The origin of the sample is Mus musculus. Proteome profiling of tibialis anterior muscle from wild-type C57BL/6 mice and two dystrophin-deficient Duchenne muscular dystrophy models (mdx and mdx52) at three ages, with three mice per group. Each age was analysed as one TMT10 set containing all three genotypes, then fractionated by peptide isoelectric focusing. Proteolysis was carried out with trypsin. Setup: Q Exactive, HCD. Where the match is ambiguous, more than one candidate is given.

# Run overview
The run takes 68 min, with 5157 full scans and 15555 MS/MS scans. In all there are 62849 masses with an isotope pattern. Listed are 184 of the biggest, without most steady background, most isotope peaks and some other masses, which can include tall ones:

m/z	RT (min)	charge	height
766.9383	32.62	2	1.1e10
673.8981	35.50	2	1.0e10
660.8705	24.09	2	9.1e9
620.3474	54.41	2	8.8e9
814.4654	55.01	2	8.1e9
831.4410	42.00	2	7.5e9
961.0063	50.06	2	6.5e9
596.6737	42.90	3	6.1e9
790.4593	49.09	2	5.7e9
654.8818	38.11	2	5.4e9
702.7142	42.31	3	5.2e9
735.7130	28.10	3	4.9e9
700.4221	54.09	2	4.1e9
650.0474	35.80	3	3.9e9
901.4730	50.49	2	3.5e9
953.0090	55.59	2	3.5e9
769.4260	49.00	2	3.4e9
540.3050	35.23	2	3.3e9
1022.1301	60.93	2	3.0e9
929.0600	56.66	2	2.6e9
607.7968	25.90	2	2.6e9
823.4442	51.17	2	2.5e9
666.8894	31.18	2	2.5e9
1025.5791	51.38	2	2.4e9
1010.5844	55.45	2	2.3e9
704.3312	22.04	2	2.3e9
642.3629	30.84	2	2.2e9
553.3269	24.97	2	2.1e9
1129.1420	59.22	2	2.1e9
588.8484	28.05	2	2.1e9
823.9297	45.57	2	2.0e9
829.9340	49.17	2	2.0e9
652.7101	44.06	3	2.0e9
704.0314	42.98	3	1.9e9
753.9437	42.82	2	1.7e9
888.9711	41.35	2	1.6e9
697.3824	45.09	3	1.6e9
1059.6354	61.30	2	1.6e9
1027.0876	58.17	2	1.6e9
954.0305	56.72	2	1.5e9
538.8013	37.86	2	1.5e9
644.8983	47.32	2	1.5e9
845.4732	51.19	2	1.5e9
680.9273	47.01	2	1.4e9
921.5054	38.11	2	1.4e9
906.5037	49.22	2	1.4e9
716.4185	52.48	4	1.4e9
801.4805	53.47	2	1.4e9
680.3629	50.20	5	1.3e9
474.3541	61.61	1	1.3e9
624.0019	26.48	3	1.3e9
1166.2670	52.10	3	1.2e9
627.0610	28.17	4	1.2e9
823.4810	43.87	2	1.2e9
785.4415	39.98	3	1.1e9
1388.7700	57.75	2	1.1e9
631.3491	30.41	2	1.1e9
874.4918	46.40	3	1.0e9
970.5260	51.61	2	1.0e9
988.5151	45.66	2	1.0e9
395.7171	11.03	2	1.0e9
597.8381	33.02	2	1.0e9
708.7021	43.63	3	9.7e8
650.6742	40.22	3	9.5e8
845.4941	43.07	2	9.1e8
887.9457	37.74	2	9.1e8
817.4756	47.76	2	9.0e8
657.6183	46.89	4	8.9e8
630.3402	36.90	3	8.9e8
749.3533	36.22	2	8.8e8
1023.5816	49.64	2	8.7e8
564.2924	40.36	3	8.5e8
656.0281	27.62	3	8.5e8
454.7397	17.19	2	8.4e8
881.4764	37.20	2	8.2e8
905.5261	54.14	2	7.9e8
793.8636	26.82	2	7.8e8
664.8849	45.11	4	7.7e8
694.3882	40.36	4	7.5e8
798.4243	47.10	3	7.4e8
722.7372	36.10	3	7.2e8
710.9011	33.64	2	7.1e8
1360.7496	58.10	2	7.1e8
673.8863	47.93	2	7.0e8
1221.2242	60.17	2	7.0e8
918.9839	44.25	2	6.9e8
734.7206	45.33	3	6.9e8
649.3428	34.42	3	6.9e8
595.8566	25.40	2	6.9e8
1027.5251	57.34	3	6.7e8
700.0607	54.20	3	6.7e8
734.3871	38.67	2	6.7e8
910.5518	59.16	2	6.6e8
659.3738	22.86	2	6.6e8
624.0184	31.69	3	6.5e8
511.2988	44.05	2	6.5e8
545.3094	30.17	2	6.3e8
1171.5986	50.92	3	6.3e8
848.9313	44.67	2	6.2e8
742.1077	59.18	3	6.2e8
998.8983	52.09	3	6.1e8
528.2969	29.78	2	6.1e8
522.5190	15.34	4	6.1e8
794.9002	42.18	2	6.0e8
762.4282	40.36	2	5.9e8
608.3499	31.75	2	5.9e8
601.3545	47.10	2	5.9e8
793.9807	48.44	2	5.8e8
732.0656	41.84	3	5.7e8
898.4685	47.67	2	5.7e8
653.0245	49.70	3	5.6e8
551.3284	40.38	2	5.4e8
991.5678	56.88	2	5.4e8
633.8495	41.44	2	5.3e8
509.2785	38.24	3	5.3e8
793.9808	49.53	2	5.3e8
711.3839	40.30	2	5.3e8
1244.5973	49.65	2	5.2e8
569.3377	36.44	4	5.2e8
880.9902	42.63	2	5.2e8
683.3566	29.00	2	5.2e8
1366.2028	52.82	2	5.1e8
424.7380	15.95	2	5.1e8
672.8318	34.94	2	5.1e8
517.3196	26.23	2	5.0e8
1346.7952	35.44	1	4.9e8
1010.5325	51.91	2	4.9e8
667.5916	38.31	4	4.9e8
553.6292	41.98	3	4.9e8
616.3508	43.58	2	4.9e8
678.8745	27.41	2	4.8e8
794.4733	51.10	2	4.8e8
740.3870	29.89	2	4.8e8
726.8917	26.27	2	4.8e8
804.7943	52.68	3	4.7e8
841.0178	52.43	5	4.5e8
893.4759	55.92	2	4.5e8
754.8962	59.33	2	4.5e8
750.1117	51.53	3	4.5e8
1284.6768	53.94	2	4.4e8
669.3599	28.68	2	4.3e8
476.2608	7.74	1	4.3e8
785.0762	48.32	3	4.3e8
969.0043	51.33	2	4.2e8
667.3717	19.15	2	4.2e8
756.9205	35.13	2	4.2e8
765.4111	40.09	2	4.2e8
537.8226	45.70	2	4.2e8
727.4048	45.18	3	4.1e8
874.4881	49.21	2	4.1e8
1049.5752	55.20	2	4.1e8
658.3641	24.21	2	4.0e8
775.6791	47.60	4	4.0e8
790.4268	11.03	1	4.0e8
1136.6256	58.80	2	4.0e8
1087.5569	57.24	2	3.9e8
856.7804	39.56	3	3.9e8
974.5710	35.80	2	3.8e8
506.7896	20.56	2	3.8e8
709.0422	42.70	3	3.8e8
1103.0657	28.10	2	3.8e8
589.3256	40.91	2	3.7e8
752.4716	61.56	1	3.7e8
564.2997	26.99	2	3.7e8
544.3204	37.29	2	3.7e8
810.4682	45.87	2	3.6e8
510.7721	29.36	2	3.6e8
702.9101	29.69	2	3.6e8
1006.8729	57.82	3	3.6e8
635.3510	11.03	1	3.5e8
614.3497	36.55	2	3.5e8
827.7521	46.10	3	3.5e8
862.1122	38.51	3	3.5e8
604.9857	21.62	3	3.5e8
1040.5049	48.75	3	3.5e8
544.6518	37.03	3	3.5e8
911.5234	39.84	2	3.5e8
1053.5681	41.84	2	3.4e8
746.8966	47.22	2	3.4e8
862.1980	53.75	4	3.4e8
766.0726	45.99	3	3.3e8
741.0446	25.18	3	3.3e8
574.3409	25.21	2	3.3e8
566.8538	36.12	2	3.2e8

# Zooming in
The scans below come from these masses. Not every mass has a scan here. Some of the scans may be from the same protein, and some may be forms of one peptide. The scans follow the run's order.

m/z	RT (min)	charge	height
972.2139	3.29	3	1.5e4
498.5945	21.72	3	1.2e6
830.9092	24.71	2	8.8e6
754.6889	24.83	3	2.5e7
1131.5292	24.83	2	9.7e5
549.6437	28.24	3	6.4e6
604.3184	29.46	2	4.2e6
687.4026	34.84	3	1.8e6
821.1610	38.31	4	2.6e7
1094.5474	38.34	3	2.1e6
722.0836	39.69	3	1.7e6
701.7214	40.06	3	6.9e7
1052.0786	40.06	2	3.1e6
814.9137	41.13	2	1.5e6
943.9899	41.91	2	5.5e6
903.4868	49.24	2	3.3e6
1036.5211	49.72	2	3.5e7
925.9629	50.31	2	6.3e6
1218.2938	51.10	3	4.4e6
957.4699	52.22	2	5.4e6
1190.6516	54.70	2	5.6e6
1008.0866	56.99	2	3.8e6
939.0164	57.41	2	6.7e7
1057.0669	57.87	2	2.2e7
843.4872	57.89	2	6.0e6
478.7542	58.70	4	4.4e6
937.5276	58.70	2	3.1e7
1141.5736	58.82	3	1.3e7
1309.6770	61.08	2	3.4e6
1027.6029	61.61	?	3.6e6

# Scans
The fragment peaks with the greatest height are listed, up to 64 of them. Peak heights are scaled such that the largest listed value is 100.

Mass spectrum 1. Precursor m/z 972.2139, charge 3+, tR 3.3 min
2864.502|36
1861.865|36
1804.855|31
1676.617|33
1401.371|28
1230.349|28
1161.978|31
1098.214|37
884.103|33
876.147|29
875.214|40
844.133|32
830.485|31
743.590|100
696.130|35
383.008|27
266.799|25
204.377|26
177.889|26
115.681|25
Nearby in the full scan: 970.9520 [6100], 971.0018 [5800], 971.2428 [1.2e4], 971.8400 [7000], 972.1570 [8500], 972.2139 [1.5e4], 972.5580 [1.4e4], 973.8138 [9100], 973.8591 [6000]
Peaks accounted for: no ion series assigned
Proposed sequence: not identified

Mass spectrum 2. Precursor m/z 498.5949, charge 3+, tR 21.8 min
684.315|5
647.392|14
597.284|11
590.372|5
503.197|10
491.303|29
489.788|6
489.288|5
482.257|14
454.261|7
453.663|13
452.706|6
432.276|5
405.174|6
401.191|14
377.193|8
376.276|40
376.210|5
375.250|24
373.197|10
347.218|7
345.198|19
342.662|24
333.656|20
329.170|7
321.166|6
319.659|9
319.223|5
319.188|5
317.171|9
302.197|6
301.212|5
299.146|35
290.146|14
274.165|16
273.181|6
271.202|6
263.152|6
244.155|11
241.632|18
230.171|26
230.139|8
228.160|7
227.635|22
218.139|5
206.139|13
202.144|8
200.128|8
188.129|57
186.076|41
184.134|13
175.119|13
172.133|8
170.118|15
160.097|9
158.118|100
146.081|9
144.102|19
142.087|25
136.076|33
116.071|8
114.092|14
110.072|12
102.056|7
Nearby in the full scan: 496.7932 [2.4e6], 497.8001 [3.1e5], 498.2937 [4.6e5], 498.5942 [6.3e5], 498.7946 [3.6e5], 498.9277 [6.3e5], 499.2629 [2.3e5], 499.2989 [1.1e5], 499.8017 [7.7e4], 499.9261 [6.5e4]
Peaks accounted for: 376.276 y1 +K[TMT6plex] | 491.303 y2 +D | 590.372 y3 +V | 647.392 y4 +G | 345.198 b1 +[TMT6plex]-D | 482.257 b2 +H | 241.632 b2²⁺ | 597.284 b3 +D | 299.146 b3²⁺ | 684.315 b4 +S | 342.662 b4²⁺ | 452.706 b6²⁺ +YG | 333.656 b4-H2O²⁺ | 454.261 a2 | 110.072 imm. H | 136.076 imm. Y | 230.171 tag ion
Proposed sequence: [TMT6plex]-DHDSYGVDK[TMT6plex]
Reliability: 0.99
Also possible: n/a
From: Transcription factor RelB (Relb, Q04863)

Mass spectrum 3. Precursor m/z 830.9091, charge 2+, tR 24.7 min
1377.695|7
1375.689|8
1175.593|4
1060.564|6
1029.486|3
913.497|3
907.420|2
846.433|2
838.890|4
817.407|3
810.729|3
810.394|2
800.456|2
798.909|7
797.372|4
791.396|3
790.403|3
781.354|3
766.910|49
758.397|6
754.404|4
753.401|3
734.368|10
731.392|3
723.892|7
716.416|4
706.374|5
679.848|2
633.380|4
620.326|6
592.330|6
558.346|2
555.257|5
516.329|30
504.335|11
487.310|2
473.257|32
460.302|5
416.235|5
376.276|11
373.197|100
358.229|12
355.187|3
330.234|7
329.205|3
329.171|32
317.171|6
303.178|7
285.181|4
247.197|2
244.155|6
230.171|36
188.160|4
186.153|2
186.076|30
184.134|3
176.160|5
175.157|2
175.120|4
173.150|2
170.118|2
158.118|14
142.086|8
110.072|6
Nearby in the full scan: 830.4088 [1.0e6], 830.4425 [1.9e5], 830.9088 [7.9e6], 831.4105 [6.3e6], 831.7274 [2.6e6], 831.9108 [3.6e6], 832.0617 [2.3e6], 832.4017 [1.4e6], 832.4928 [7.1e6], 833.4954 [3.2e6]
Peaks accounted for: 376.276 y1 +K[TMT6plex] | 504.335 y2 +Q | 633.380 y3 +E | 358.229 b1 +[TMT6plex]-Q | 473.257 b2 +D | 620.326 b3 +F | 734.368 b4 +N | 487.310 y2-NH3 | 716.416 y4-CH4SO | 817.407 b5-CH4SO | 330.234 a1 | 592.330 a3 | 706.374 a4 | 798.909 prec-CH4SO²⁺ | 230.171 tag ion
Proposed sequence: [TMT6plex]-QDFNM[Oxidation]M[Oxidation]EQK[TMT6plex]
Reliability: 0.99
Also possible: n/a
From: Alpha-adducin (Add1, Q9QYC0)

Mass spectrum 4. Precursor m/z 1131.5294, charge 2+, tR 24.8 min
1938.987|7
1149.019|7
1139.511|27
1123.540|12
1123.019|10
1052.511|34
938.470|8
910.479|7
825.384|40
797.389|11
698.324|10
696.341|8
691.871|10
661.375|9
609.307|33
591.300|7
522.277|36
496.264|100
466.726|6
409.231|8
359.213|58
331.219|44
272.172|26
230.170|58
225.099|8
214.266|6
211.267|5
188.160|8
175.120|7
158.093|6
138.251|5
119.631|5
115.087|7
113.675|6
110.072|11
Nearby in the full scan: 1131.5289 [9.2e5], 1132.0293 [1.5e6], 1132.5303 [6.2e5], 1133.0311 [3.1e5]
Peaks accounted for: 175.120 y1 +R | 272.172 y2 +P | 409.231 y3 +H | 496.264 y4 +S | 698.324 y6 +SD | 1139.511 y10 | 359.213 b1 +[TMT6plex]-E | 522.277 b2 +Y | 609.307 b3 +S | 696.341 b4 +S | 825.384 b5 +E | 938.470 b6 +L | 1052.511 b7 +N | 1123.540 b8 +A | 158.093 y1-NH3 | 591.300 b3-H2O | 331.219 a1 | 797.389 a5 | 910.479 a6 | 1123.019 prec-NH3²⁺ | 225.099 SH internal | 110.072 imm. H | 230.170 tag ion
Proposed sequence: [TMT6plex]-EYSSELNAPSQESDSHPR
Reliability: 0.99
Also possible: n/a
From: RNA-binding protein 25 (Rbm25, B2RY56)

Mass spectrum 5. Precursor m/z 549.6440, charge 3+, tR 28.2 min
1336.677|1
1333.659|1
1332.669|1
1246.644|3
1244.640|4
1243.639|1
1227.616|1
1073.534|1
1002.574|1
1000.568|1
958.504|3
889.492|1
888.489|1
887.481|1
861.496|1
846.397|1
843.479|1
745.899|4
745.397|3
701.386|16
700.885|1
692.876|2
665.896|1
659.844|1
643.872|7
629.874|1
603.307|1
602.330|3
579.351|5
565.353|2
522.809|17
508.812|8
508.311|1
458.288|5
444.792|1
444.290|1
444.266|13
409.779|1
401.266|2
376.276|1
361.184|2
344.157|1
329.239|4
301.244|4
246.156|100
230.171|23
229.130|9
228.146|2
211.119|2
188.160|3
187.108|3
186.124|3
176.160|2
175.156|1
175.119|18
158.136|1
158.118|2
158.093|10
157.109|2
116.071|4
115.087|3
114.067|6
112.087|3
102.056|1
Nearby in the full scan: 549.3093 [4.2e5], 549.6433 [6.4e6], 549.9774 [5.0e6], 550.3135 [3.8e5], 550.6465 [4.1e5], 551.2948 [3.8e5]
Peaks accounted for: 175.119 y1 +R | 246.156 y2 +A | 361.184 y3 +D | 603.307 y5 +IE | 846.397 y7 +NE | 602.330 y8²⁺ +K[TMT6plex] | 659.844 y9²⁺ +D | 329.239 b1 +[TMT6plex]-V | 444.266 b2 +D | 401.266 b3²⁺ +K[TMT6plex] | 458.288 b4²⁺ +N | 522.809 b5²⁺ +E | 579.351 b6²⁺ +I | 643.872 b7²⁺ +E | 701.386 b8²⁺ +D | 157.109 y1-H2O | 158.093 y1-NH3 | 228.146 y2-H2O | 229.130 y2-NH3 | 344.157 y3-NH3 | 692.876 b8-NH3²⁺ | 301.244 a1 | 102.056 imm. E | 112.087 imm. R-NH3 | 230.171 tag ion
Proposed sequence: [TMT6plex]-VDK[TMT6plex]NEIEDAR
Reliability: 0.99
Also possible: n/a
From: NAD-capped RNA hydrolase NUDT12 (Nudt12, Q9DCN1)

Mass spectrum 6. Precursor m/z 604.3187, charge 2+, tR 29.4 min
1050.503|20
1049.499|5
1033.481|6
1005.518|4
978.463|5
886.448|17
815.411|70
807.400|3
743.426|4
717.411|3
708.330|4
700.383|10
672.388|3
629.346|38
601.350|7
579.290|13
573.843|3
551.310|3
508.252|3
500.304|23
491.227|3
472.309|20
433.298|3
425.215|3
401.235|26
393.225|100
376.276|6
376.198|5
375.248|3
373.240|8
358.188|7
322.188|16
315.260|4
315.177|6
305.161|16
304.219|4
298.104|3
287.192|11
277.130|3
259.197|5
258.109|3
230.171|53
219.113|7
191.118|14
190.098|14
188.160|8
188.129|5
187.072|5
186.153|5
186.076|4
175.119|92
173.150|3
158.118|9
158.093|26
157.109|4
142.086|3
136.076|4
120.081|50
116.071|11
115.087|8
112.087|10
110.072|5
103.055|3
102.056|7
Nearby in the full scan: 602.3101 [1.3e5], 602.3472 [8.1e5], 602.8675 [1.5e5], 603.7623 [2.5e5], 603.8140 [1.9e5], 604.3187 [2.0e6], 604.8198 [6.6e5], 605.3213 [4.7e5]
Peaks accounted for: 175.119 y1 +R | 322.188 y2 +F | 393.225 y3 +A | 508.252 y4 +D | 579.290 y5 +A | 708.330 y6 +E | 807.400 y7 +V | 287.192 b1 +[TMT6plex]-G | 401.235 b2 +N | 500.304 b3 +V | 629.346 b4 +E | 700.383 b5 +A | 815.411 b6 +D | 886.448 b7 +A | 157.109 y1-H2O | 158.093 y1-NH3 | 305.161 y2-NH3 | 376.198 y3-NH3 | 491.227 y4-NH3 | 259.197 a1 | 373.240 a2 | 472.309 a3 | 601.350 a4 | 672.388 a5 | 187.072 AD internal | 191.118 AF-CO internal | 219.113 AF internal | 258.109 ADA internal | 102.056 imm. E | 112.087 imm. R-NH3 | 120.081 imm. F | 230.171 tag ion
Proposed sequence: [TMT6plex]-GNVEADAFR
Reliability: 0.99
Also possible: n/a
From: F-box only protein 22 (Fbxo22, Q78JE5)

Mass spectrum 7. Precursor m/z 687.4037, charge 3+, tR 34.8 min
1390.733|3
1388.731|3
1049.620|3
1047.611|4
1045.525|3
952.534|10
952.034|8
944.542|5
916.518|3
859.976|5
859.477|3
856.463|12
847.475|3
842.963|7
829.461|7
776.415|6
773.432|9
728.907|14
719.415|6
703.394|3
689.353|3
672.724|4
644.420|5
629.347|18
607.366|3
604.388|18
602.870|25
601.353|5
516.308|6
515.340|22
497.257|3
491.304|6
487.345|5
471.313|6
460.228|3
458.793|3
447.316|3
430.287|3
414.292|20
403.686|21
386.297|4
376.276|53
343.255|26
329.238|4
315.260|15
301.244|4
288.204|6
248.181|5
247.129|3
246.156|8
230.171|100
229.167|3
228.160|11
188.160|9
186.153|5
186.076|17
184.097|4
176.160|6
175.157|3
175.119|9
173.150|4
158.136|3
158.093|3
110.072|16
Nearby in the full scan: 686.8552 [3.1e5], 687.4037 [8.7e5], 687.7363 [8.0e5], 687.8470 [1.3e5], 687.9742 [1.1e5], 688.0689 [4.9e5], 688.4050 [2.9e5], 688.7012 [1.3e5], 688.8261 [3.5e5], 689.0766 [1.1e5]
Peaks accounted for: 376.276 y1 +K[TMT6plex] | 491.304 y2 +D | 246.156 y2²⁺ | 604.388 y3 +I | 719.415 y4 +D | 847.475 y5 +Q | 602.870 y6²⁺ +K[TMT6plex] | 773.432 y9²⁺ +PED | 859.477 y11²⁺ +AT | 343.255 b1 +[TMT6plex]-L | 414.292 b2 +A | 515.340 b3 +T | 856.463 b6 +PED | 607.366 b7²⁺ +K[TMT6plex] | 728.907 b9²⁺ +QD | 842.963 b11²⁺ +ID | 829.461 y5-H2O | 315.260 a1 | 386.297 a2 | 487.345 a3 | 601.353 DK[TMT6plex]Q internal | 230.171 tag ion | 859.976 y11²⁺ isotope
Proposed sequence: [TMT6plex]-LATPEDK[TMT6plex]QDIDK[TMT6plex]
Reliability: 0.99
Also possible: n/a
From: Septin-5 (Septin5, Q9Z2Q6)

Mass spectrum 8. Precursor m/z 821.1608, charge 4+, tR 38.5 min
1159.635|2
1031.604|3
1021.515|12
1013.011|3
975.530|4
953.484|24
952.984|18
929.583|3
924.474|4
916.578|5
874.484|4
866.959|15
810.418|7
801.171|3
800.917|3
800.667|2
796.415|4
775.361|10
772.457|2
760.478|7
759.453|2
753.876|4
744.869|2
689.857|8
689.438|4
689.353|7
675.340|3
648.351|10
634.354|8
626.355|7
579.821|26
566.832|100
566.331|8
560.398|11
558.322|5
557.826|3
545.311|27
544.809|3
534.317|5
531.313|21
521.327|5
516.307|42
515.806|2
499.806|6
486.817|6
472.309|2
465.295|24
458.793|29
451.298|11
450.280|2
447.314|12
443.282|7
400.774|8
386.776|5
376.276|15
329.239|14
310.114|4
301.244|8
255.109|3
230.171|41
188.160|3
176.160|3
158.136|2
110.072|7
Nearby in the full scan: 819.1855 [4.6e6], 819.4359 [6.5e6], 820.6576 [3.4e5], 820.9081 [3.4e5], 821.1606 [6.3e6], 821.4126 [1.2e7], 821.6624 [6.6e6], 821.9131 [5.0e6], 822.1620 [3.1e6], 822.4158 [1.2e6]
Peaks accounted for: 376.276 y1 +K[TMT6plex] | 447.314 y2 +A | 560.398 y3 +L | 689.438 y4 +E | 760.478 y5 +A | 916.578 y6 +R | 458.793 y6²⁺ | 1031.604 y7 +D | 516.307 y7²⁺ | 689.353 y10²⁺ +C[Carbamidomethyl]AD | 753.876 y11²⁺ +E | 810.418 y12²⁺ +L | 866.959 y13²⁺ +L | 924.474 y14²⁺ +D | 1021.515 y16²⁺ +HG | 329.239 b1 +[TMT6plex]-V | 443.282 b2 +N | 400.774 b3²⁺ +K[TMT6plex] | 929.583 b4 +E | 465.295 b4²⁺ | 545.311 b5²⁺ +C[Carbamidomethyl] | 775.361 b9²⁺ | 450.280 y6-NH3²⁺ | 744.869 y11-H2O²⁺ | 301.244 a1 | 310.114 HGD internal | 472.309 NK[TMT6plex] internal | 110.072 imm. H | 230.171 tag ion | 689.857 y10²⁺ isotope
Proposed sequence: [TMT6plex]-VNK[TMT6plex]EC[Carbamidomethyl]C[Trioxidation]HGDLLEC[Carbamidomethyl]ADDRAELAK[TMT6plex]
Reliability: 0.90
Also possible: n/a
From: Albumin (Alb, P07724)

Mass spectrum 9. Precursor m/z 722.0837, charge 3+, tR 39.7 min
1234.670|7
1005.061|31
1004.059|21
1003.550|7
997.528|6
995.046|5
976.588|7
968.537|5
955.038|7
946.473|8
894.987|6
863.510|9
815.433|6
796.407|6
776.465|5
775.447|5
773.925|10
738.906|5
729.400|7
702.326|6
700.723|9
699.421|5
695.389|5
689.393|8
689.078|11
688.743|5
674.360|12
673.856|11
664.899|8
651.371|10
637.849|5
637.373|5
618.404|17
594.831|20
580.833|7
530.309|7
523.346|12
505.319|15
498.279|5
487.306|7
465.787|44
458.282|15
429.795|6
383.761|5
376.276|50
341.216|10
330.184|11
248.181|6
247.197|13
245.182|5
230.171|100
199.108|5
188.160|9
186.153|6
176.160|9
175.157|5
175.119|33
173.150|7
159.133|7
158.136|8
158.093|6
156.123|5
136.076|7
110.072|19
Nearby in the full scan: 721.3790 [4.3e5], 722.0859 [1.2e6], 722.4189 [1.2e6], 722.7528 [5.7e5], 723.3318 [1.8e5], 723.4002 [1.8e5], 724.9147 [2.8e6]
Peaks accounted for: 376.276 y1 +K[TMT6plex] | 505.319 y2 +E | 618.404 y3 +L | 776.465 y5 +SA | 863.510 y6 +S | 976.588 y7 +L | 1234.670 y9 +EE | 458.282 b1 +[TMT6plex]-K[Succinyl] | 465.787 b3²⁺ +K[TMT6plex]D | 530.309 b4²⁺ +E | 594.831 b5²⁺ +E | 651.371 b6²⁺ +L | 773.925 b9²⁺ +SSA | 894.987 b11²⁺ +LE | 487.306 y2-H2O | 729.400 b8-H2O²⁺ | 230.171 tag ion
Proposed sequence: [TMT6plex]-K[Succinyl]K[TMT6plex]DEELSSALEK[TMT6plex]
Reliability: 0.90
Also possible: n/a
From: Tumor susceptibility gene 101 protein (Tsg101, Q61187)

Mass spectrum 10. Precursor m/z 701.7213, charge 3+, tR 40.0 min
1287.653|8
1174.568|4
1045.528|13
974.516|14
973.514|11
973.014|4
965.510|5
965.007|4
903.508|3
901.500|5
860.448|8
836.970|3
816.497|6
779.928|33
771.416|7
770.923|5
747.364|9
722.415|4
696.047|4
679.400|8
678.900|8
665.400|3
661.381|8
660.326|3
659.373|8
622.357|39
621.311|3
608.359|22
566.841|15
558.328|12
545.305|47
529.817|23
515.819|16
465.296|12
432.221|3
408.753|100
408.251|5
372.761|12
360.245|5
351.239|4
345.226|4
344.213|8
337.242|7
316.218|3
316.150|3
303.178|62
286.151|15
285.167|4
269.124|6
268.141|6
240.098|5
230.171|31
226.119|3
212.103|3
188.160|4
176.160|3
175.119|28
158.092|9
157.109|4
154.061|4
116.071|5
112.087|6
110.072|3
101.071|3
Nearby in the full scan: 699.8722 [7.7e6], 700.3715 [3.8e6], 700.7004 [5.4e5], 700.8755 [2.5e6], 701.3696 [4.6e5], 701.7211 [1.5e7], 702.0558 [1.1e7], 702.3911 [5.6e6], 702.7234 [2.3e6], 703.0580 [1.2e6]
Peaks accounted for: 175.119 y1 +R | 303.178 y2 +Q | 432.221 y3 +E | 545.305 y4 +L | 660.326 y5 +D | 747.364 y6 +S | 860.448 y7 +L | 1045.528 y9 +GQ | 1174.568 y10 +E | 1287.653 y11 +L | 344.213 b1 +[TMT6plex]-N | 351.239 b2²⁺ +K[TMT6plex] | 816.497 b3 +D | 408.753 b3²⁺ | 465.296 b4²⁺ +L | 529.817 b5²⁺ +E | 558.328 b6²⁺ +G | 622.357 b7²⁺ +Q | 678.900 b8²⁺ +L | 722.415 b9²⁺ +S | 779.928 b10²⁺ +D | 157.109 y1-H2O | 158.092 y1-NH3 | 285.167 y2-H2O | 286.151 y2-NH3 | 770.923 b10-H2O²⁺ | 771.416 b10-NH3²⁺ | 316.218 a1 | 696.047 prec-NH3³⁺ | 316.150 LSD internal | 101.071 imm. Q | 112.087 imm. R-NH3 | 230.171 tag ion | 679.400 b8²⁺ isotope
Proposed sequence: [TMT6plex]-NK[TMT6plex]DLEGQLSDLEQR
Reliability: 0.99
Also possible: n/a
From: Homer protein homolog 1 (Homer1, Q9Z2Y3)

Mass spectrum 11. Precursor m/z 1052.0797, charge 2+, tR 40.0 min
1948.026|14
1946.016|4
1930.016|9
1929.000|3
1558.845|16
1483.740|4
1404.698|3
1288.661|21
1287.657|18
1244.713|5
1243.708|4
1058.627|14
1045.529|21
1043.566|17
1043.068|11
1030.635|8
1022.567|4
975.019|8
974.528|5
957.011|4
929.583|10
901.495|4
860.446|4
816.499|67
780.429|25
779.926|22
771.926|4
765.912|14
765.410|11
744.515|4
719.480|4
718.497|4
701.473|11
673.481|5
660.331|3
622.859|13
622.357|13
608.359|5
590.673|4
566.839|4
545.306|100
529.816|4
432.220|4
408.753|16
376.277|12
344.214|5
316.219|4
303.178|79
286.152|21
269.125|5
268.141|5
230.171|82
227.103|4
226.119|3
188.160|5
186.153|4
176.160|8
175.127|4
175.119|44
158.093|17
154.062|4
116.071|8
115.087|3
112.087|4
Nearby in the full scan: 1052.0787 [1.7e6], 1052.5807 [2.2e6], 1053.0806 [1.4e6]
Same neutral mass as scan 10, at another charge and at about the same time. The peaks in common include that scan's y1, y2, y3, y4, y5, y7, y9 and y11.
Peaks accounted for: 175.119 y1 +R | 303.178 y2 +Q | 432.220 y3 +E | 545.306 y4 +L | 660.331 y5 +D | 860.446 y7 +LS | 1045.529 y9 +GQ | 1287.657 y11 +LE | 344.214 b1 +[TMT6plex]-N | 701.473 b2 +K[TMT6plex] | 816.499 b3 +D | 929.583 b4 +L | 1058.627 b5 +E | 1243.708 b7 +GQ | 622.357 b7²⁺ | 1558.845 b10 +LSD | 779.926 b10²⁺ | 158.093 y1-NH3 | 286.152 y2-NH3 | 316.219 a1 | 673.481 a2 | 1030.635 a5 | 1043.068 prec-H2O²⁺ | 1043.566 prec-NH3²⁺ | 112.087 imm. R-NH3 | 230.171 tag ion | 622.859 b7²⁺ isotope | 780.429 b10²⁺ isotope | 1244.713 b7 isotope | 1288.661 y11 isotope
Proposed sequence: [TMT6plex]-NK[TMT6plex]DLEGQLSDLEQR
Reliability: 0.99
Also possible: n/a
From: Homer protein homolog 1 (Homer1, Q9Z2Y3)

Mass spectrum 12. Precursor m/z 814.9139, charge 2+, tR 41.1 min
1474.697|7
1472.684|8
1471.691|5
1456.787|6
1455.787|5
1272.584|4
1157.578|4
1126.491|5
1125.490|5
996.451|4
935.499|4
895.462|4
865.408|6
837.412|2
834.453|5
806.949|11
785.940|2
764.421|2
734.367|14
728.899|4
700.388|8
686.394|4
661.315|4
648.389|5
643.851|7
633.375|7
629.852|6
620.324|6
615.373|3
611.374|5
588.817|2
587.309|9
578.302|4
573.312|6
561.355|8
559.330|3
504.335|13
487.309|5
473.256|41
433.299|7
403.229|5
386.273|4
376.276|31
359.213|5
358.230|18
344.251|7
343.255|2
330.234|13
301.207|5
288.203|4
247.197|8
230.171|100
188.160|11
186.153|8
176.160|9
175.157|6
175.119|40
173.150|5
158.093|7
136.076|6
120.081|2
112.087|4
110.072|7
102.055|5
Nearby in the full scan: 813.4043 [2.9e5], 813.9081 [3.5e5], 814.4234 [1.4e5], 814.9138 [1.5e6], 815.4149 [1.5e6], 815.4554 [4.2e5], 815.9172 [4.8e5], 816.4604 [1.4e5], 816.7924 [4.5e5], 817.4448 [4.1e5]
Compared with scan 3, this peptide measures about 31.99 Da lighter. The peaks in common include that scan's b1, b2, b3, b4, y1, y2 and y3.
Peaks accounted for: 376.276 y1 +K[TMT6plex] | 504.335 y2 +Q | 633.375 y3 +E | 764.421 y4 +M | 895.462 y5 +M | 358.230 b1 +[TMT6plex]-Q | 473.256 b2 +D | 620.324 b3 +F | 734.367 b4 +N | 865.408 b5 +M | 996.451 b6 +M | 1125.490 b7 +E | 487.309 y2-NH3 | 615.373 y3-H2O | 330.234 a1 | 837.412 a5 | 102.055 imm. E | 120.081 imm. F | 230.171 tag ion | 1126.491 b7 isotope
Proposed sequence: [TMT6plex]-QDFNMMEQK[TMT6plex]
Reliability: 0.99
Also possible: n/a
From: Alpha-adducin (Add1, Q9QYC0)

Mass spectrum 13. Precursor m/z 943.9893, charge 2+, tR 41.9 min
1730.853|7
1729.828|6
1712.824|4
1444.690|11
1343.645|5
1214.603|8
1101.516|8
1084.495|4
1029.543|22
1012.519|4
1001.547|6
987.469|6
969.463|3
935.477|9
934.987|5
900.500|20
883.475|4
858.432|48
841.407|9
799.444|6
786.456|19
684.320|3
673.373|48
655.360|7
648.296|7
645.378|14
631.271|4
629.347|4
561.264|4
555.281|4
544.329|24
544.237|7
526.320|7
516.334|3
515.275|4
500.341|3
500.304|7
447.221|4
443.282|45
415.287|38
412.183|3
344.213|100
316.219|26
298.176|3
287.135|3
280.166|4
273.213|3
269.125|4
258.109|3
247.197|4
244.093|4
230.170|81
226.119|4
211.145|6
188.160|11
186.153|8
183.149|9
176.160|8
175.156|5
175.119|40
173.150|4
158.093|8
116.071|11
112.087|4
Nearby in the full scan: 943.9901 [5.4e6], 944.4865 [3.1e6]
Peaks accounted for: 175.119 y1 +R | 447.221 y3 +E[Methyl]E | 561.264 y4 +N | 648.296 y5 +S | 858.432 y7 +PL | 987.469 y8 +E | 1101.516 y9 +N | 1214.603 y10 +L | 1343.645 y11 +E | 1444.690 y12 +T | 344.213 b1 +[TMT6plex]-N | 443.282 b2 +V | 544.329 b3 +T | 673.373 b4 +E | 786.456 b5 +L | 900.500 b6 +N | 1029.543 b7 +E | 158.093 y1-NH3 | 287.135 y2-NH3 | 544.237 y4-NH3 | 631.271 y5-NH3 | 841.407 y7-NH3 | 969.463 y8-H2O | 1084.495 y9-NH3 | 526.320 b3-H2O | 655.360 b4-H2O | 883.475 b6-NH3 | 1012.519 b7-NH3 | 316.219 a1 | 415.287 a2 | 516.334 a3 | 645.378 a4 | 1001.547 a7 | 934.987 prec-H2O²⁺ | 935.477 prec-NH3²⁺ | 183.149 PL-CO internal | 211.145 PL internal | 244.093 NE internal | 258.109 NE[Methyl] internal | 280.166 PLS-H2O internal | 298.176 PLS internal | 555.281 PLSNE[Methyl] internal | 684.320 PLSNE[Methyl]E internal | 112.087 imm. R-NH3 | 230.170 tag ion
Proposed sequence: [TMT6plex]-NVTELNEPLSNE[Methyl]ER
Reliability: 0.80
Also possible: [TMT6plex]-NVTELNEPLSNEE[Methyl]R [0.10]
Same sequence; the site is what is uncertain.
From: 14-3-3 protein gamma (Ywhag, P61982)

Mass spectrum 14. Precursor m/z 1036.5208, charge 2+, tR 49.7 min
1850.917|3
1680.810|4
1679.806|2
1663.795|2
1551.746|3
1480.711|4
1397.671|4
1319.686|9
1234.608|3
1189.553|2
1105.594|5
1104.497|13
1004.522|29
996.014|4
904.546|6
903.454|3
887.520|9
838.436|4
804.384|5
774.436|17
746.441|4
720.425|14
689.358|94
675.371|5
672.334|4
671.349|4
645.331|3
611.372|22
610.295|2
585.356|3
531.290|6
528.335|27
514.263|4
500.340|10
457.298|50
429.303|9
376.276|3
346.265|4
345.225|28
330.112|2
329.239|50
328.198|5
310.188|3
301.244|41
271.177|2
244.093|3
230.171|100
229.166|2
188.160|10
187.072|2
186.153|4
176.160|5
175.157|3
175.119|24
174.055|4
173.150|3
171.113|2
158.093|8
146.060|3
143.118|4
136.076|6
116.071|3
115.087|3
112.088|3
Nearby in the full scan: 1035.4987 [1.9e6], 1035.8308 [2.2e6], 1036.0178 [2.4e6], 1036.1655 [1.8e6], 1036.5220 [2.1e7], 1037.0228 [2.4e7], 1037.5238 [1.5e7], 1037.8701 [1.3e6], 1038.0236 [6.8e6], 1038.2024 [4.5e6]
Peaks accounted for: 175.119 y1 +R | 345.225 y3 +GL | 531.290 y5 +GE | 689.358 y7 +GT | 804.384 y8 +D | 903.454 y9 +V | 1234.608 y11 +IW[Dioxidation] | 1397.671 y12 +Y | 329.239 b1 +[TMT6plex]-V | 457.298 b2 +Q | 528.335 b3 +A | 675.371 b4 +M[Oxidation] | 838.436 b5 +Y | 158.093 y1-NH3 | 271.177 y2-NH3 | 328.198 y3-NH3 | 514.263 y5-NH3 | 671.349 y7-H2O | 672.334 y7-NH3 | 1104.497 y10-NH3 | 1480.711 y13-CH4SO | 1551.746 y14-CH4SO | 1679.806 y15-CH4SO | 611.372 b4-CH4SO | 774.436 b5-CH4SO | 887.520 b6-CH4SO | 1105.594 b7-CH4SO | 1319.686 b9-CH4SO | 301.244 a1 | 429.303 a2 | 500.340 a3 | 1004.522 prec-CH4SO²⁺ | 143.118 GL-CO internal | 171.113 GL internal | 187.072 GE internal | 244.093 GEG internal | 112.088 imm. R-NH3 | 136.076 imm. Y | 230.171 tag ion | 1680.810 y15-CH4SO isotope
Proposed sequence: [TMT6plex]-VQAM[Oxidation]YIW[Dioxidation]VDGTGEGLR
Reliability: 0.90
Also possible: n/a
From: Glutamine synthetase (Glul, P15105)

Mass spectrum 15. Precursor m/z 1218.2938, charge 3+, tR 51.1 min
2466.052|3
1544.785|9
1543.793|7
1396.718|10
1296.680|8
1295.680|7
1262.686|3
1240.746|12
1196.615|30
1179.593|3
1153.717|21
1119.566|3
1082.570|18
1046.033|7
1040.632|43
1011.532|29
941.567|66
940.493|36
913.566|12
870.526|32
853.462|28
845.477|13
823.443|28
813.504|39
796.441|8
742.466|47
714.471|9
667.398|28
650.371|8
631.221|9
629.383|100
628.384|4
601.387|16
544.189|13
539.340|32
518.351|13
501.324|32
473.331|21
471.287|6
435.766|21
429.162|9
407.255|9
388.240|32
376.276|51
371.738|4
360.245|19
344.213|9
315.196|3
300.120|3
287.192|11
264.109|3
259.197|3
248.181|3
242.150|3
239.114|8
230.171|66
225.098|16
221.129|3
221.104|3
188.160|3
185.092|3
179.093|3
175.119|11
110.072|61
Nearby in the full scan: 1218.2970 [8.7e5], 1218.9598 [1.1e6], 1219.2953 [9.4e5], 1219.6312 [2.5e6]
Peaks accounted for: 376.276 y1 +K[TMT6plex] | 539.340 y2 +Y | 667.398 y3 +Q | 796.441 y4 +E | 853.462 y5 +G | 940.493 y6 +S | 1011.532 y7 +A | 1082.570 y8 +A | 1196.615 y9 +N | 1295.680 y10 +V | 1396.718 y11 +T | 1543.793 y12 +F | 287.192 b1 +[TMT6plex]-G | 388.240 b2 +T | 501.324 b3 +L | 629.383 b4 +Q | 742.466 b5 +L | 813.504 b6 +A | 870.526 b7 +G | 941.567 b8 +A | 1040.632 b9 +V | 1153.717 b10 +I | 1240.746 b11 +S | 650.371 y3-NH3 | 1179.593 y9-NH3 | 1046.033 b19-H2O²⁺ | 1119.566 b20-H2O²⁺ | 259.197 a1 | 360.245 a2 | 473.331 a3 | 601.387 a4 | 714.471 a5 | 913.566 a8 | 185.092 SP internal | 221.104 HT-H2O internal | 225.098 SH internal | 239.114 HT internal | 242.150 LQ internal | 300.120 PSD internal | 429.162 PSDE internal | 544.189 PSDED internal | 631.221 PSDEDS internal | 110.072 imm. H | 230.171 tag ion | 1296.680 y10 isotope | 1544.785 y12 isotope
Proposed sequence: [TMT6plex]-GTLQLAGAVISPSDEDSHTFTVNAASGEQYK[TMT6plex] with an M+1 precursor
Reliability: 0.99
Also possible: n/a
From: Oxysterol-binding protein-related protein 11 (Osbpl11, Q8CI95)

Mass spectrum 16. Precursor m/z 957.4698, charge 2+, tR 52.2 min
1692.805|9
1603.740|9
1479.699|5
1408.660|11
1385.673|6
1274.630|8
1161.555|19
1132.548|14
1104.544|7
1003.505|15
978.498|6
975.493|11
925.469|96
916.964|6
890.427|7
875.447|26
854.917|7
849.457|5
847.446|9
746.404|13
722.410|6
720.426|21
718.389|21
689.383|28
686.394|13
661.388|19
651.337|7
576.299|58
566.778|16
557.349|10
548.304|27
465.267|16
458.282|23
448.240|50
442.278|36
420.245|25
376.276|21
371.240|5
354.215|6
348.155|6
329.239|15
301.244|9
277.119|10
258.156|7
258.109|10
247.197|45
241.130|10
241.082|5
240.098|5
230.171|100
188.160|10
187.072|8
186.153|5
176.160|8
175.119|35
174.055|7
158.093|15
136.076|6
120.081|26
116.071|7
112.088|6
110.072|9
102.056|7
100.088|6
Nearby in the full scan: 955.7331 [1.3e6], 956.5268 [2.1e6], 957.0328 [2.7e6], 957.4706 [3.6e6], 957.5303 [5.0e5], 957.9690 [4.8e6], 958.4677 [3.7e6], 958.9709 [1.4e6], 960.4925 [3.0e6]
Peaks accounted for: 175.119 y1 +R | 448.240 b1 +[TMT6plex]-W[Dioxidation] | 576.299 b2 +Q | 689.383 b3 +I | 746.404 b4 +G | 875.447 b5 +E | 1003.505 b6 +Q | 1132.548 b7 +E | 1408.660 b9 +FE | 1479.699 b10 +A | 158.093 y1-NH3 | 258.156 y2-CH4SO | 371.240 y3-CH4SO | 442.278 y4-CH4SO | 718.389 y6-CH4SO | 975.493 y8-CH4SO | 1161.555 y10-CH4SO | 420.245 a1 | 548.304 a2 | 661.388 a3 | 925.469 prec-CH4SO²⁺ | 348.155 FEA internal | 102.056 imm. E | 112.088 imm. R-NH3 | 120.081 imm. F | 230.171 tag ion
Proposed sequence: [TMT6plex]-W[Dioxidation]QIGEQEFEALM[Oxidation]R
Reliability: 0.90
Also possible: n/a
From: Alpha-adducin (Add1, Q9QYC0)

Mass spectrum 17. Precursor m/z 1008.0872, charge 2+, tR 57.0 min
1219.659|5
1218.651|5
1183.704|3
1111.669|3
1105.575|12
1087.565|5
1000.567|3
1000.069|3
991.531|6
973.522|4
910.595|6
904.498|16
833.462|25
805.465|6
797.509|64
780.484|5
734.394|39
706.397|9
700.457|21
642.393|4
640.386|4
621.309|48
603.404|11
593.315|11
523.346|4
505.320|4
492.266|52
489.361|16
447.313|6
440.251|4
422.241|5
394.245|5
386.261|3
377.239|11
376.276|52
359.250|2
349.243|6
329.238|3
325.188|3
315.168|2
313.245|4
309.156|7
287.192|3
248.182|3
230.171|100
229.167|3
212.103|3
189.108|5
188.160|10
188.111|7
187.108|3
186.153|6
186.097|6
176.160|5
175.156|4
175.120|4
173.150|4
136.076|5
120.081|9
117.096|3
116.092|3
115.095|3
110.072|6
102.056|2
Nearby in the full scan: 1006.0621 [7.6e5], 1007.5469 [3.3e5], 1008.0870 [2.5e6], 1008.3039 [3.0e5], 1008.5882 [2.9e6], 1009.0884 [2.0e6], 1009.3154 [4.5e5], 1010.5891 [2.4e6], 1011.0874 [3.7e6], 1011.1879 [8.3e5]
Peaks accounted for: 376.276 y1 +K[TMT6plex] | 489.361 y2 +L | 603.404 y3 +N | 700.457 y4 +P | 797.509 y5 +P | 910.595 y6 +L | 1111.669 y8 +SN | 377.239 b1 +[TMT6plex]-F | 492.266 b2 +D | 621.309 b3 +E | 734.394 b4 +L | 833.462 b5 +V | 904.498 b6 +A | 991.531 b7 +S | 1105.575 b8 +N | 1218.651 b9 +L | 359.250 y1-NH3 | 780.484 y5-NH3 | 973.522 b7-H2O | 1087.565 b8-H2O | 349.243 a1 | 593.315 a3 | 706.397 a4 | 805.465 a5 | 212.103 PN internal | 309.156 PPN internal | 315.168 SNL internal | 325.188 NLP internal | 422.241 NLPP internal | 102.056 imm. E | 120.081 imm. F | 230.171 tag ion | 1219.659 b9 isotope
Proposed sequence: [TMT6plex]-FDELVASNLPPNLK[TMT6plex]
Reliability: 0.99
Also possible: n/a
From: Large ribosomal subunit protein mL50 (Mrpl50, Q8VDT9)

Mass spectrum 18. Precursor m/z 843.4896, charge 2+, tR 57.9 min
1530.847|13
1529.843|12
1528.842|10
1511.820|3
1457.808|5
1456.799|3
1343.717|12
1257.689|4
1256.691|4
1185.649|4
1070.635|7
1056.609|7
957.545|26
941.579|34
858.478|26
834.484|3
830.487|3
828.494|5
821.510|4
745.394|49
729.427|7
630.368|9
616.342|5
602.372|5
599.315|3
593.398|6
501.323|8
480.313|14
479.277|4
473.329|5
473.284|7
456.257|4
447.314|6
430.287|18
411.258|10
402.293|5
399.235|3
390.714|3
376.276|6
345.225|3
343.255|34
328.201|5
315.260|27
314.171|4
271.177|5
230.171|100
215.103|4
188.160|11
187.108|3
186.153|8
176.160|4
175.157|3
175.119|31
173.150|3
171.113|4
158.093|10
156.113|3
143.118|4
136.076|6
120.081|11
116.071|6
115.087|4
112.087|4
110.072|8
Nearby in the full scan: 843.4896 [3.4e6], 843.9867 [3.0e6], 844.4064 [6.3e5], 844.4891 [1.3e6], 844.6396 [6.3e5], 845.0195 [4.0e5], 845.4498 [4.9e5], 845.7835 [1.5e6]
Peaks accounted for: 175.119 y1 +R | 345.225 y3 +GL | 473.284 y5 +GA | 616.342 y6 +E[Methyl] | 729.427 y7 +L | 828.494 y8 +V | 941.579 y9 +L | 1056.609 y10 +D | 1185.649 y11 +E | 1256.691 y12 +A | 1343.717 y13 +S | 343.255 b1 +[TMT6plex]-L | 430.287 b2 +S | 501.323 b3 +A | 630.368 b4 +E | 745.394 b5 +D | 858.478 b6 +L | 957.545 b7 +V | 1070.635 b8 +L | 158.093 y1-NH3 | 271.177 y2-NH3 | 328.201 y3-NH3 | 399.235 y4-NH3 | 456.257 y5-NH3 | 599.315 y6-NH3 | 315.260 a1 | 402.293 a2 | 473.329 a3 | 602.372 a4 | 830.487 a6 | 834.484 prec-H2O²⁺ | 143.118 GL-CO internal | 171.113 GL internal | 314.171 LE[Methyl]G internal | 112.087 imm. R-NH3 | 230.171 tag ion | 1257.689 y12 isotope
Proposed sequence: [TMT6plex]-LSAEDLVLE[Methyl]GAGLR
Reliability: 0.90
Also possible: n/a
From: Laminin subunit gamma-1 (Lamc1, P02468)

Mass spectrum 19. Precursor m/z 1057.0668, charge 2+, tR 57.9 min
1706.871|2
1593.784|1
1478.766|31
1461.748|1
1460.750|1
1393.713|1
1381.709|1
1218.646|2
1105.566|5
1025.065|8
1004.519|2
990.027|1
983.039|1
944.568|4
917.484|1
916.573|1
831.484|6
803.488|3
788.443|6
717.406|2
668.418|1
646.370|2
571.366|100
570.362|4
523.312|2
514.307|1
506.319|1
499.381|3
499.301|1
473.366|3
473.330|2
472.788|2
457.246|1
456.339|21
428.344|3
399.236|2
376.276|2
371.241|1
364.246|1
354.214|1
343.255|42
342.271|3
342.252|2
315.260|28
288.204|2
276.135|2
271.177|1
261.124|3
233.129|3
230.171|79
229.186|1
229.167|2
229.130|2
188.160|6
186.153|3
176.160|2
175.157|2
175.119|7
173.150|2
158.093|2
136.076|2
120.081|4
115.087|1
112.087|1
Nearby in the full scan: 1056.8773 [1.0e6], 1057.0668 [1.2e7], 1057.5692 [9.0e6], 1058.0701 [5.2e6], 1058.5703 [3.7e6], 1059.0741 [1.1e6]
Peaks accounted for: 175.119 y1 +R | 288.204 y2 +L | 343.255 b1 +[TMT6plex]-I | 456.339 b2 +L | 571.366 b3 +D | 668.418 b4 +P | 831.484 b5 +Y | 944.568 b6 +I | 158.093 y1-NH3 | 271.177 y2-NH3 | 371.241 y3-CH4SO | 499.301 y4-CH4SO | 646.370 y5-CH4SO | 717.406 y6-CH4SO | 788.443 y7-CH4SO | 917.484 y8-CH4SO | 1004.519 y9-CH4SO | 1105.566 y10-CH4SO | 1218.646 y11-CH4SO | 1381.709 y12-CH4SO | 1478.766 y13-CH4SO | 1593.784 y14-CH4SO | 1706.871 y15-CH4SO | 315.260 a1 | 428.344 a2 | 803.488 a5 | 916.573 a6 | 1025.065 prec-CH4SO²⁺ | 233.129 PY-CO internal | 261.124 PY internal | 276.135 FQ internal | 112.087 imm. R-NH3 | 120.081 imm. F | 136.076 imm. Y | 230.171 tag ion
Proposed sequence: [TMT6plex]-ILDPYITSEAAFQM[Oxidation]LR
Reliability: 0.99
Also possible: n/a
From: Type 2 lactosamine alpha-2,3-sialyltransferase (St3gal6, Q8VIB3)

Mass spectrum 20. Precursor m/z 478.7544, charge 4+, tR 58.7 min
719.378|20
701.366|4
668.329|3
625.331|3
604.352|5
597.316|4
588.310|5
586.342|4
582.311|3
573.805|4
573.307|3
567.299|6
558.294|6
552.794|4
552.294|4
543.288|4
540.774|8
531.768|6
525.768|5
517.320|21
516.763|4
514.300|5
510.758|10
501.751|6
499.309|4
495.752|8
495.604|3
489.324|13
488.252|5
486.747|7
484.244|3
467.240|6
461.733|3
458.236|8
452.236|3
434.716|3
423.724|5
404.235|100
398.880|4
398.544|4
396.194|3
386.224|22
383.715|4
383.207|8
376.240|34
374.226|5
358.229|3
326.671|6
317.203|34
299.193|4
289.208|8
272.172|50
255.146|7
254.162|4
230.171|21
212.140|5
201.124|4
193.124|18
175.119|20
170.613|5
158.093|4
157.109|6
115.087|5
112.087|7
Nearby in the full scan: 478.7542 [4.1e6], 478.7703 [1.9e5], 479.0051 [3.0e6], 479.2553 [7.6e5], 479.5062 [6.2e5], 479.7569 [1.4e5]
Peaks accounted for: 175.119 y1 +R | 272.172 y2 +P | 540.774 y9²⁺ | 597.316 y10²⁺ +I | 317.203 b1 +[TMT6plex]-S | 404.235 b2 +S | 517.320 b3 +L | 604.352 b4 +S | 719.378 b5 +D | 157.109 y1-H2O | 158.093 y1-NH3 | 254.162 y2-H2O | 255.146 y2-NH3 | 488.252 y8-H2O²⁺ | 531.768 y9-H2O²⁺ | 588.310 y10-H2O²⁺ | 386.224 b2-H2O | 499.309 b3-H2O | 586.342 b4-H2O | 701.366 b5-H2O | 289.208 a1 | 376.240 a2 | 489.324 a3 | 201.124 SL internal | 112.087 imm. R-NH3 | 230.171 tag ion
Proposed sequence: [TMT6plex]-SSLSDISSLLQIEPR with a calcium ion in place of two protons (+37.947 Da) (unlocalised)
Reliability: 0.90
Also possible: n/a
From: Mitochondrial import receptor subunit TOM34 (Tomm34, Q9CYG7)

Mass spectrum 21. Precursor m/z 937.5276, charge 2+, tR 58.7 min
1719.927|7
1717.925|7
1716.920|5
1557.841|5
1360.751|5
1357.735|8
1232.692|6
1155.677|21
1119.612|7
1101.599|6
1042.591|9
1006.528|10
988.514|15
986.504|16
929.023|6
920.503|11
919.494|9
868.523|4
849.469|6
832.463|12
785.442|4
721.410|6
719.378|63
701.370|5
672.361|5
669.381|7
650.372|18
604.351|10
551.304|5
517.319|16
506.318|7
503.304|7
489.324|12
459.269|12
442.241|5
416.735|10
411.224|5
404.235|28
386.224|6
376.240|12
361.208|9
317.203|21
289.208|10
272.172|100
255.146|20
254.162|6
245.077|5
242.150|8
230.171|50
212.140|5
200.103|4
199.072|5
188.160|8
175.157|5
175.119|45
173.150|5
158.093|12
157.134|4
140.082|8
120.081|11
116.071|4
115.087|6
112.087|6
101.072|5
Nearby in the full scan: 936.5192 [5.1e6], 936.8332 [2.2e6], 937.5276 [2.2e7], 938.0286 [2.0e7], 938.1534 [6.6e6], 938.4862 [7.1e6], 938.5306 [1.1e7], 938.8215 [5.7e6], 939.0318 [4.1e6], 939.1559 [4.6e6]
Against scan 20, the neutral mass is about 37.95 Da lighter. Shared peaks include scan 20's b1, b2, b3, b4, b5, y1 and y2.
Peaks accounted for: 175.119 y1 +R | 272.172 y2 +P | 868.523 y7 | 1042.591 y9 +SS | 1155.677 y10 +I | 1357.735 y12 +SD | 1557.841 y14 +SL | 317.203 b1 +[TMT6plex]-S | 404.235 b2 +S | 517.319 b3 +L | 604.351 b4 +S | 719.378 b5 +D | 832.463 b6 +I | 919.494 b7 +S | 1006.528 b8 +S | 1119.612 b9 +L | 1232.692 b10 +L | 1360.751 b11 +Q | 158.093 y1-NH3 | 254.162 y2-H2O | 255.146 y2-NH3 | 386.224 b2-H2O | 701.370 b5-H2O | 988.514 b8-H2O | 1101.599 b9-H2O | 289.208 a1 | 376.240 a2 | 489.324 a3 | 242.150 LQ internal | 101.072 imm. Q | 112.087 imm. R-NH3 | 230.171 tag ion | 920.503 b7 isotope
Proposed sequence: [TMT6plex]-SSLSDISSLLQIEPR
Reliability: 0.99
Also possible: n/a
From: Mitochondrial import receptor subunit TOM34 (Tomm34, Q9CYG7)

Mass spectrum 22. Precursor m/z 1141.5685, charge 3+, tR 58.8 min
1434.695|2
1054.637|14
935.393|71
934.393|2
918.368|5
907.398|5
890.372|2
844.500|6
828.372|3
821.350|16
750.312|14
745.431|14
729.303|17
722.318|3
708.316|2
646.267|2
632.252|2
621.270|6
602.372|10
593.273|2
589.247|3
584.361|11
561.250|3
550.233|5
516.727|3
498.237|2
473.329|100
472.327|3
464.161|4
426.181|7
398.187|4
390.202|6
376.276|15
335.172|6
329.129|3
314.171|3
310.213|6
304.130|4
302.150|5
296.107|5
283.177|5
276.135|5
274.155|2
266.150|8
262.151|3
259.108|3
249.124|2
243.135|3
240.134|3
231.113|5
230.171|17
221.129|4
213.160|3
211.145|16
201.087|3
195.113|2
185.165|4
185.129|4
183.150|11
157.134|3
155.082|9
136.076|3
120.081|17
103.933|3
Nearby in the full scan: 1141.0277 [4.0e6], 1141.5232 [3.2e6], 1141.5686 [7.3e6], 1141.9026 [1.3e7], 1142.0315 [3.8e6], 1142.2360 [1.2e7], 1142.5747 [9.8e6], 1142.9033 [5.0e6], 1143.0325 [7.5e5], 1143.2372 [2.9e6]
Peaks accounted for: 376.276 y1 +K[TMT6plex] | 473.329 y2 +P | 602.372 y3 +E | 745.431 y4 +E[Methyl] | 844.500 y5 +V | 1054.637 y7 +PL | 390.202 b1 +[TMT6plex]-C[Carbamidomethyl] | 550.233 b2 +C[Carbamidomethyl] | 621.270 b3 +A | 750.312 b4 +E | 821.350 b5 +A | 935.393 b6 +N | 584.361 y3-H2O | 918.368 b6-NH3 | 593.273 a3 | 722.318 a4 | 907.398 a6 | 157.134 LA-CO internal | 183.150 PL-CO internal | 185.129 LA internal | 185.165 VL-CO internal | 195.113 PP internal | 201.087 AE internal | 211.145 PL internal | 213.160 VL internal | 243.135 VE[Methyl] internal | 266.150 PPA internal | 276.135 FQ internal | 310.213 PLV internal | 314.171 LAE internal | 329.129 PAC[Carbamidomethyl] internal | 426.181 PPAC[Carbamidomethyl] internal | 589.247 PPAC[Carbamidomethyl]Y internal | 646.267 PPAC[Carbamidomethyl]YG internal | 120.081 imm. F | 136.076 imm. Y | 230.171 tag ion
Proposed sequence: [TMT6plex]-C[Carbamidomethyl]C[Carbamidomethyl]AEANPPAC[Carbamidomethyl]YGTVLAEFQPLVE[Methyl]EPK[TMT6plex]
Reliability: 0.40
Also possible: n/a
From: Albumin (Alb, P07724), if the peptide is right

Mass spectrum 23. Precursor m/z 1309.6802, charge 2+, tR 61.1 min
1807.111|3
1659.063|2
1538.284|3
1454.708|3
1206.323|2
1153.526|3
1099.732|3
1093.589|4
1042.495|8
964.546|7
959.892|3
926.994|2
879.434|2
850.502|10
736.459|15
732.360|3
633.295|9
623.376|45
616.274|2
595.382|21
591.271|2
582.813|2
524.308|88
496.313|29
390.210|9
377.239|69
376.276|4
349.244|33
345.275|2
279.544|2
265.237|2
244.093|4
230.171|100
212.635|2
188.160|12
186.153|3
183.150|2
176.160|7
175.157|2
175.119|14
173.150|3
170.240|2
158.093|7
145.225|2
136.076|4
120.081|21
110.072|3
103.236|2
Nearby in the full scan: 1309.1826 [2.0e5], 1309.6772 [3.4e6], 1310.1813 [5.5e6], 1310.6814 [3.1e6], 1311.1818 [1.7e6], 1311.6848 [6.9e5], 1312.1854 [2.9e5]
Peaks accounted for: 175.119 y1 +R | 390.210 y3 +QS | 633.295 y5 +NE | 732.360 y6 +V | 879.434 y7 +F | 1042.495 y8 +Y | 377.239 b1 +[TMT6plex]-F | 524.308 b2 +F | 623.376 b3 +V | 736.459 b4 +L | 850.502 b5 +N | 964.546 b6 +N | 1093.589 b7 +E | 158.093 y1-NH3 | 616.274 y5-NH3 | 1153.526 y9-H2O | 349.244 a1 | 496.313 a2 | 595.382 a3 | 244.093 NE internal | 120.081 imm. F | 136.076 imm. Y | 230.171 tag ion
Proposed sequence: [TMT6plex]-FFVLNNEAGLLEYFVNEQSR
Reliability: 0.99
Also possible: n/a
From: Oxysterol-binding protein-related protein 11 (Osbpl11, Q8CI95)

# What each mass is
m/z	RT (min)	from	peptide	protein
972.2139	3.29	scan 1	unknown	-
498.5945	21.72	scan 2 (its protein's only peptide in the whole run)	[TMT6plex]-DHDSYGVDK[TMT6plex]	Relb (rests on one peptide)
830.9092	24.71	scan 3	[TMT6plex]-QDFNM[Oxidation]M[Oxidation]EQK[TMT6plex]	Add1
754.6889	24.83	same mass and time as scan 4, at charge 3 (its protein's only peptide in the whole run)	[TMT6plex]-EYSSELNAPSQESDSHPR	Rbm25 (rests on one peptide)
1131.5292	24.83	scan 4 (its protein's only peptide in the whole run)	[TMT6plex]-EYSSELNAPSQESDSHPR	Rbm25 (rests on one peptide)
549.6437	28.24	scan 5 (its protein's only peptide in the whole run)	[TMT6plex]-VDK[TMT6plex]NEIEDAR	Nudt12 (rests on one peptide)
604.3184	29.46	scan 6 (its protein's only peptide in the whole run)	[TMT6plex]-GNVEADAFR	Fbxo22 (rests on one peptide)
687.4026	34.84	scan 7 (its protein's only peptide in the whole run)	[TMT6plex]-LATPEDK[TMT6plex]QDIDK[TMT6plex]	Septin5 (rests on one peptide)
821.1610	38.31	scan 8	[TMT6plex]-VNK[TMT6plex]EC[Carbamidomethyl]C[Trioxidation]HGDLLEC[Carbamidomethyl]ADDRAELAK[TMT6plex]	Alb
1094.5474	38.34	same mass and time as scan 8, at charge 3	[TMT6plex]-VNK[TMT6plex]EC[Carbamidomethyl]C[Trioxidation]HGDLLEC[Carbamidomethyl]ADDRAELAK[TMT6plex]	Alb
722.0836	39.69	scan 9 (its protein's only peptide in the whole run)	[TMT6plex]-K[Succinyl]K[TMT6plex]DEELSSALEK[TMT6plex]	Tsg101 (rests on one peptide)
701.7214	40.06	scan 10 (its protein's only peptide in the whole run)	[TMT6plex]-NK[TMT6plex]DLEGQLSDLEQR	Homer1 (rests on one peptide)
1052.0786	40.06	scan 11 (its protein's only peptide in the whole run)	[TMT6plex]-NK[TMT6plex]DLEGQLSDLEQR	Homer1 (rests on one peptide)
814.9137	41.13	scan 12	[TMT6plex]-QDFNMMEQK[TMT6plex]	Add1
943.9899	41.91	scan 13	[TMT6plex]-NVTELNEPLSNE[Methyl]ER (site uncertain)	Ywhag
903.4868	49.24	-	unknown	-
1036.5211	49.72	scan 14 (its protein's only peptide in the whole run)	[TMT6plex]-VQAM[Oxidation]YIW[Dioxidation]VDGTGEGLR	Glul (rests on one peptide)
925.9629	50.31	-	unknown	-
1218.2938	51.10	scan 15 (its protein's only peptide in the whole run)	[TMT6plex]-GTLQLAGAVISPSDEDSHTFTVNAASGEQYK[TMT6plex] with an M+1 precursor	Osbpl11 (rests on one peptide)
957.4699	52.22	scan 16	[TMT6plex]-W[Dioxidation]QIGEQEFEALM[Oxidation]R	Add1
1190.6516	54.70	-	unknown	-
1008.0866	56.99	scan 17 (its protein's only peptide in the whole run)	[TMT6plex]-FDELVASNLPPNLK[TMT6plex]	Mrpl50 (rests on one peptide)
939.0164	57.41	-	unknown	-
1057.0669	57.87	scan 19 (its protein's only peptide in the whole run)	[TMT6plex]-ILDPYITSEAAFQM[Oxidation]LR	St3gal6 (rests on one peptide)
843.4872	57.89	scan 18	[TMT6plex]-LSAEDLVLE[Methyl]GAGLR	Lamc1
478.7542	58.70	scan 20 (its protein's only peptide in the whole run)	[TMT6plex]-SSLSDISSLLQIEPR plus a calcium ion in place of two protons (+37.947 Da), site not determined	Tomm34 (rests on one peptide)
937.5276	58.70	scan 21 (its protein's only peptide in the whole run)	[TMT6plex]-SSLSDISSLLQIEPR	Tomm34 (rests on one peptide)
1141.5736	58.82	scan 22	[TMT6plex]-C[Carbamidomethyl]C[Carbamidomethyl]AEANPPAC[Carbamidomethyl]YGTVLAEFQPLVE[Methyl]EPK[TMT6plex] (only a guess)	Alb, if the peptide is right
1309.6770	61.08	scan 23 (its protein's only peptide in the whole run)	[TMT6plex]-FFVLNNEAGLLEYFVNEQSR	Osbpl11 (rests on one peptide)
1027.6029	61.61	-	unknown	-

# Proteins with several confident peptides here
- Scans 3, 12 and 16: 2 peptides of Alpha-adducin (Add1, Q9QYC0). These scans cover residues 47-55 and 370-382 of its 735 residues.
- Scans 15 and 23: 2 peptides of Oxysterol-binding protein-related protein 11 (Osbpl11, Q8CI95). These scans cover residues 84-103 and 109-139 of its 751 residues.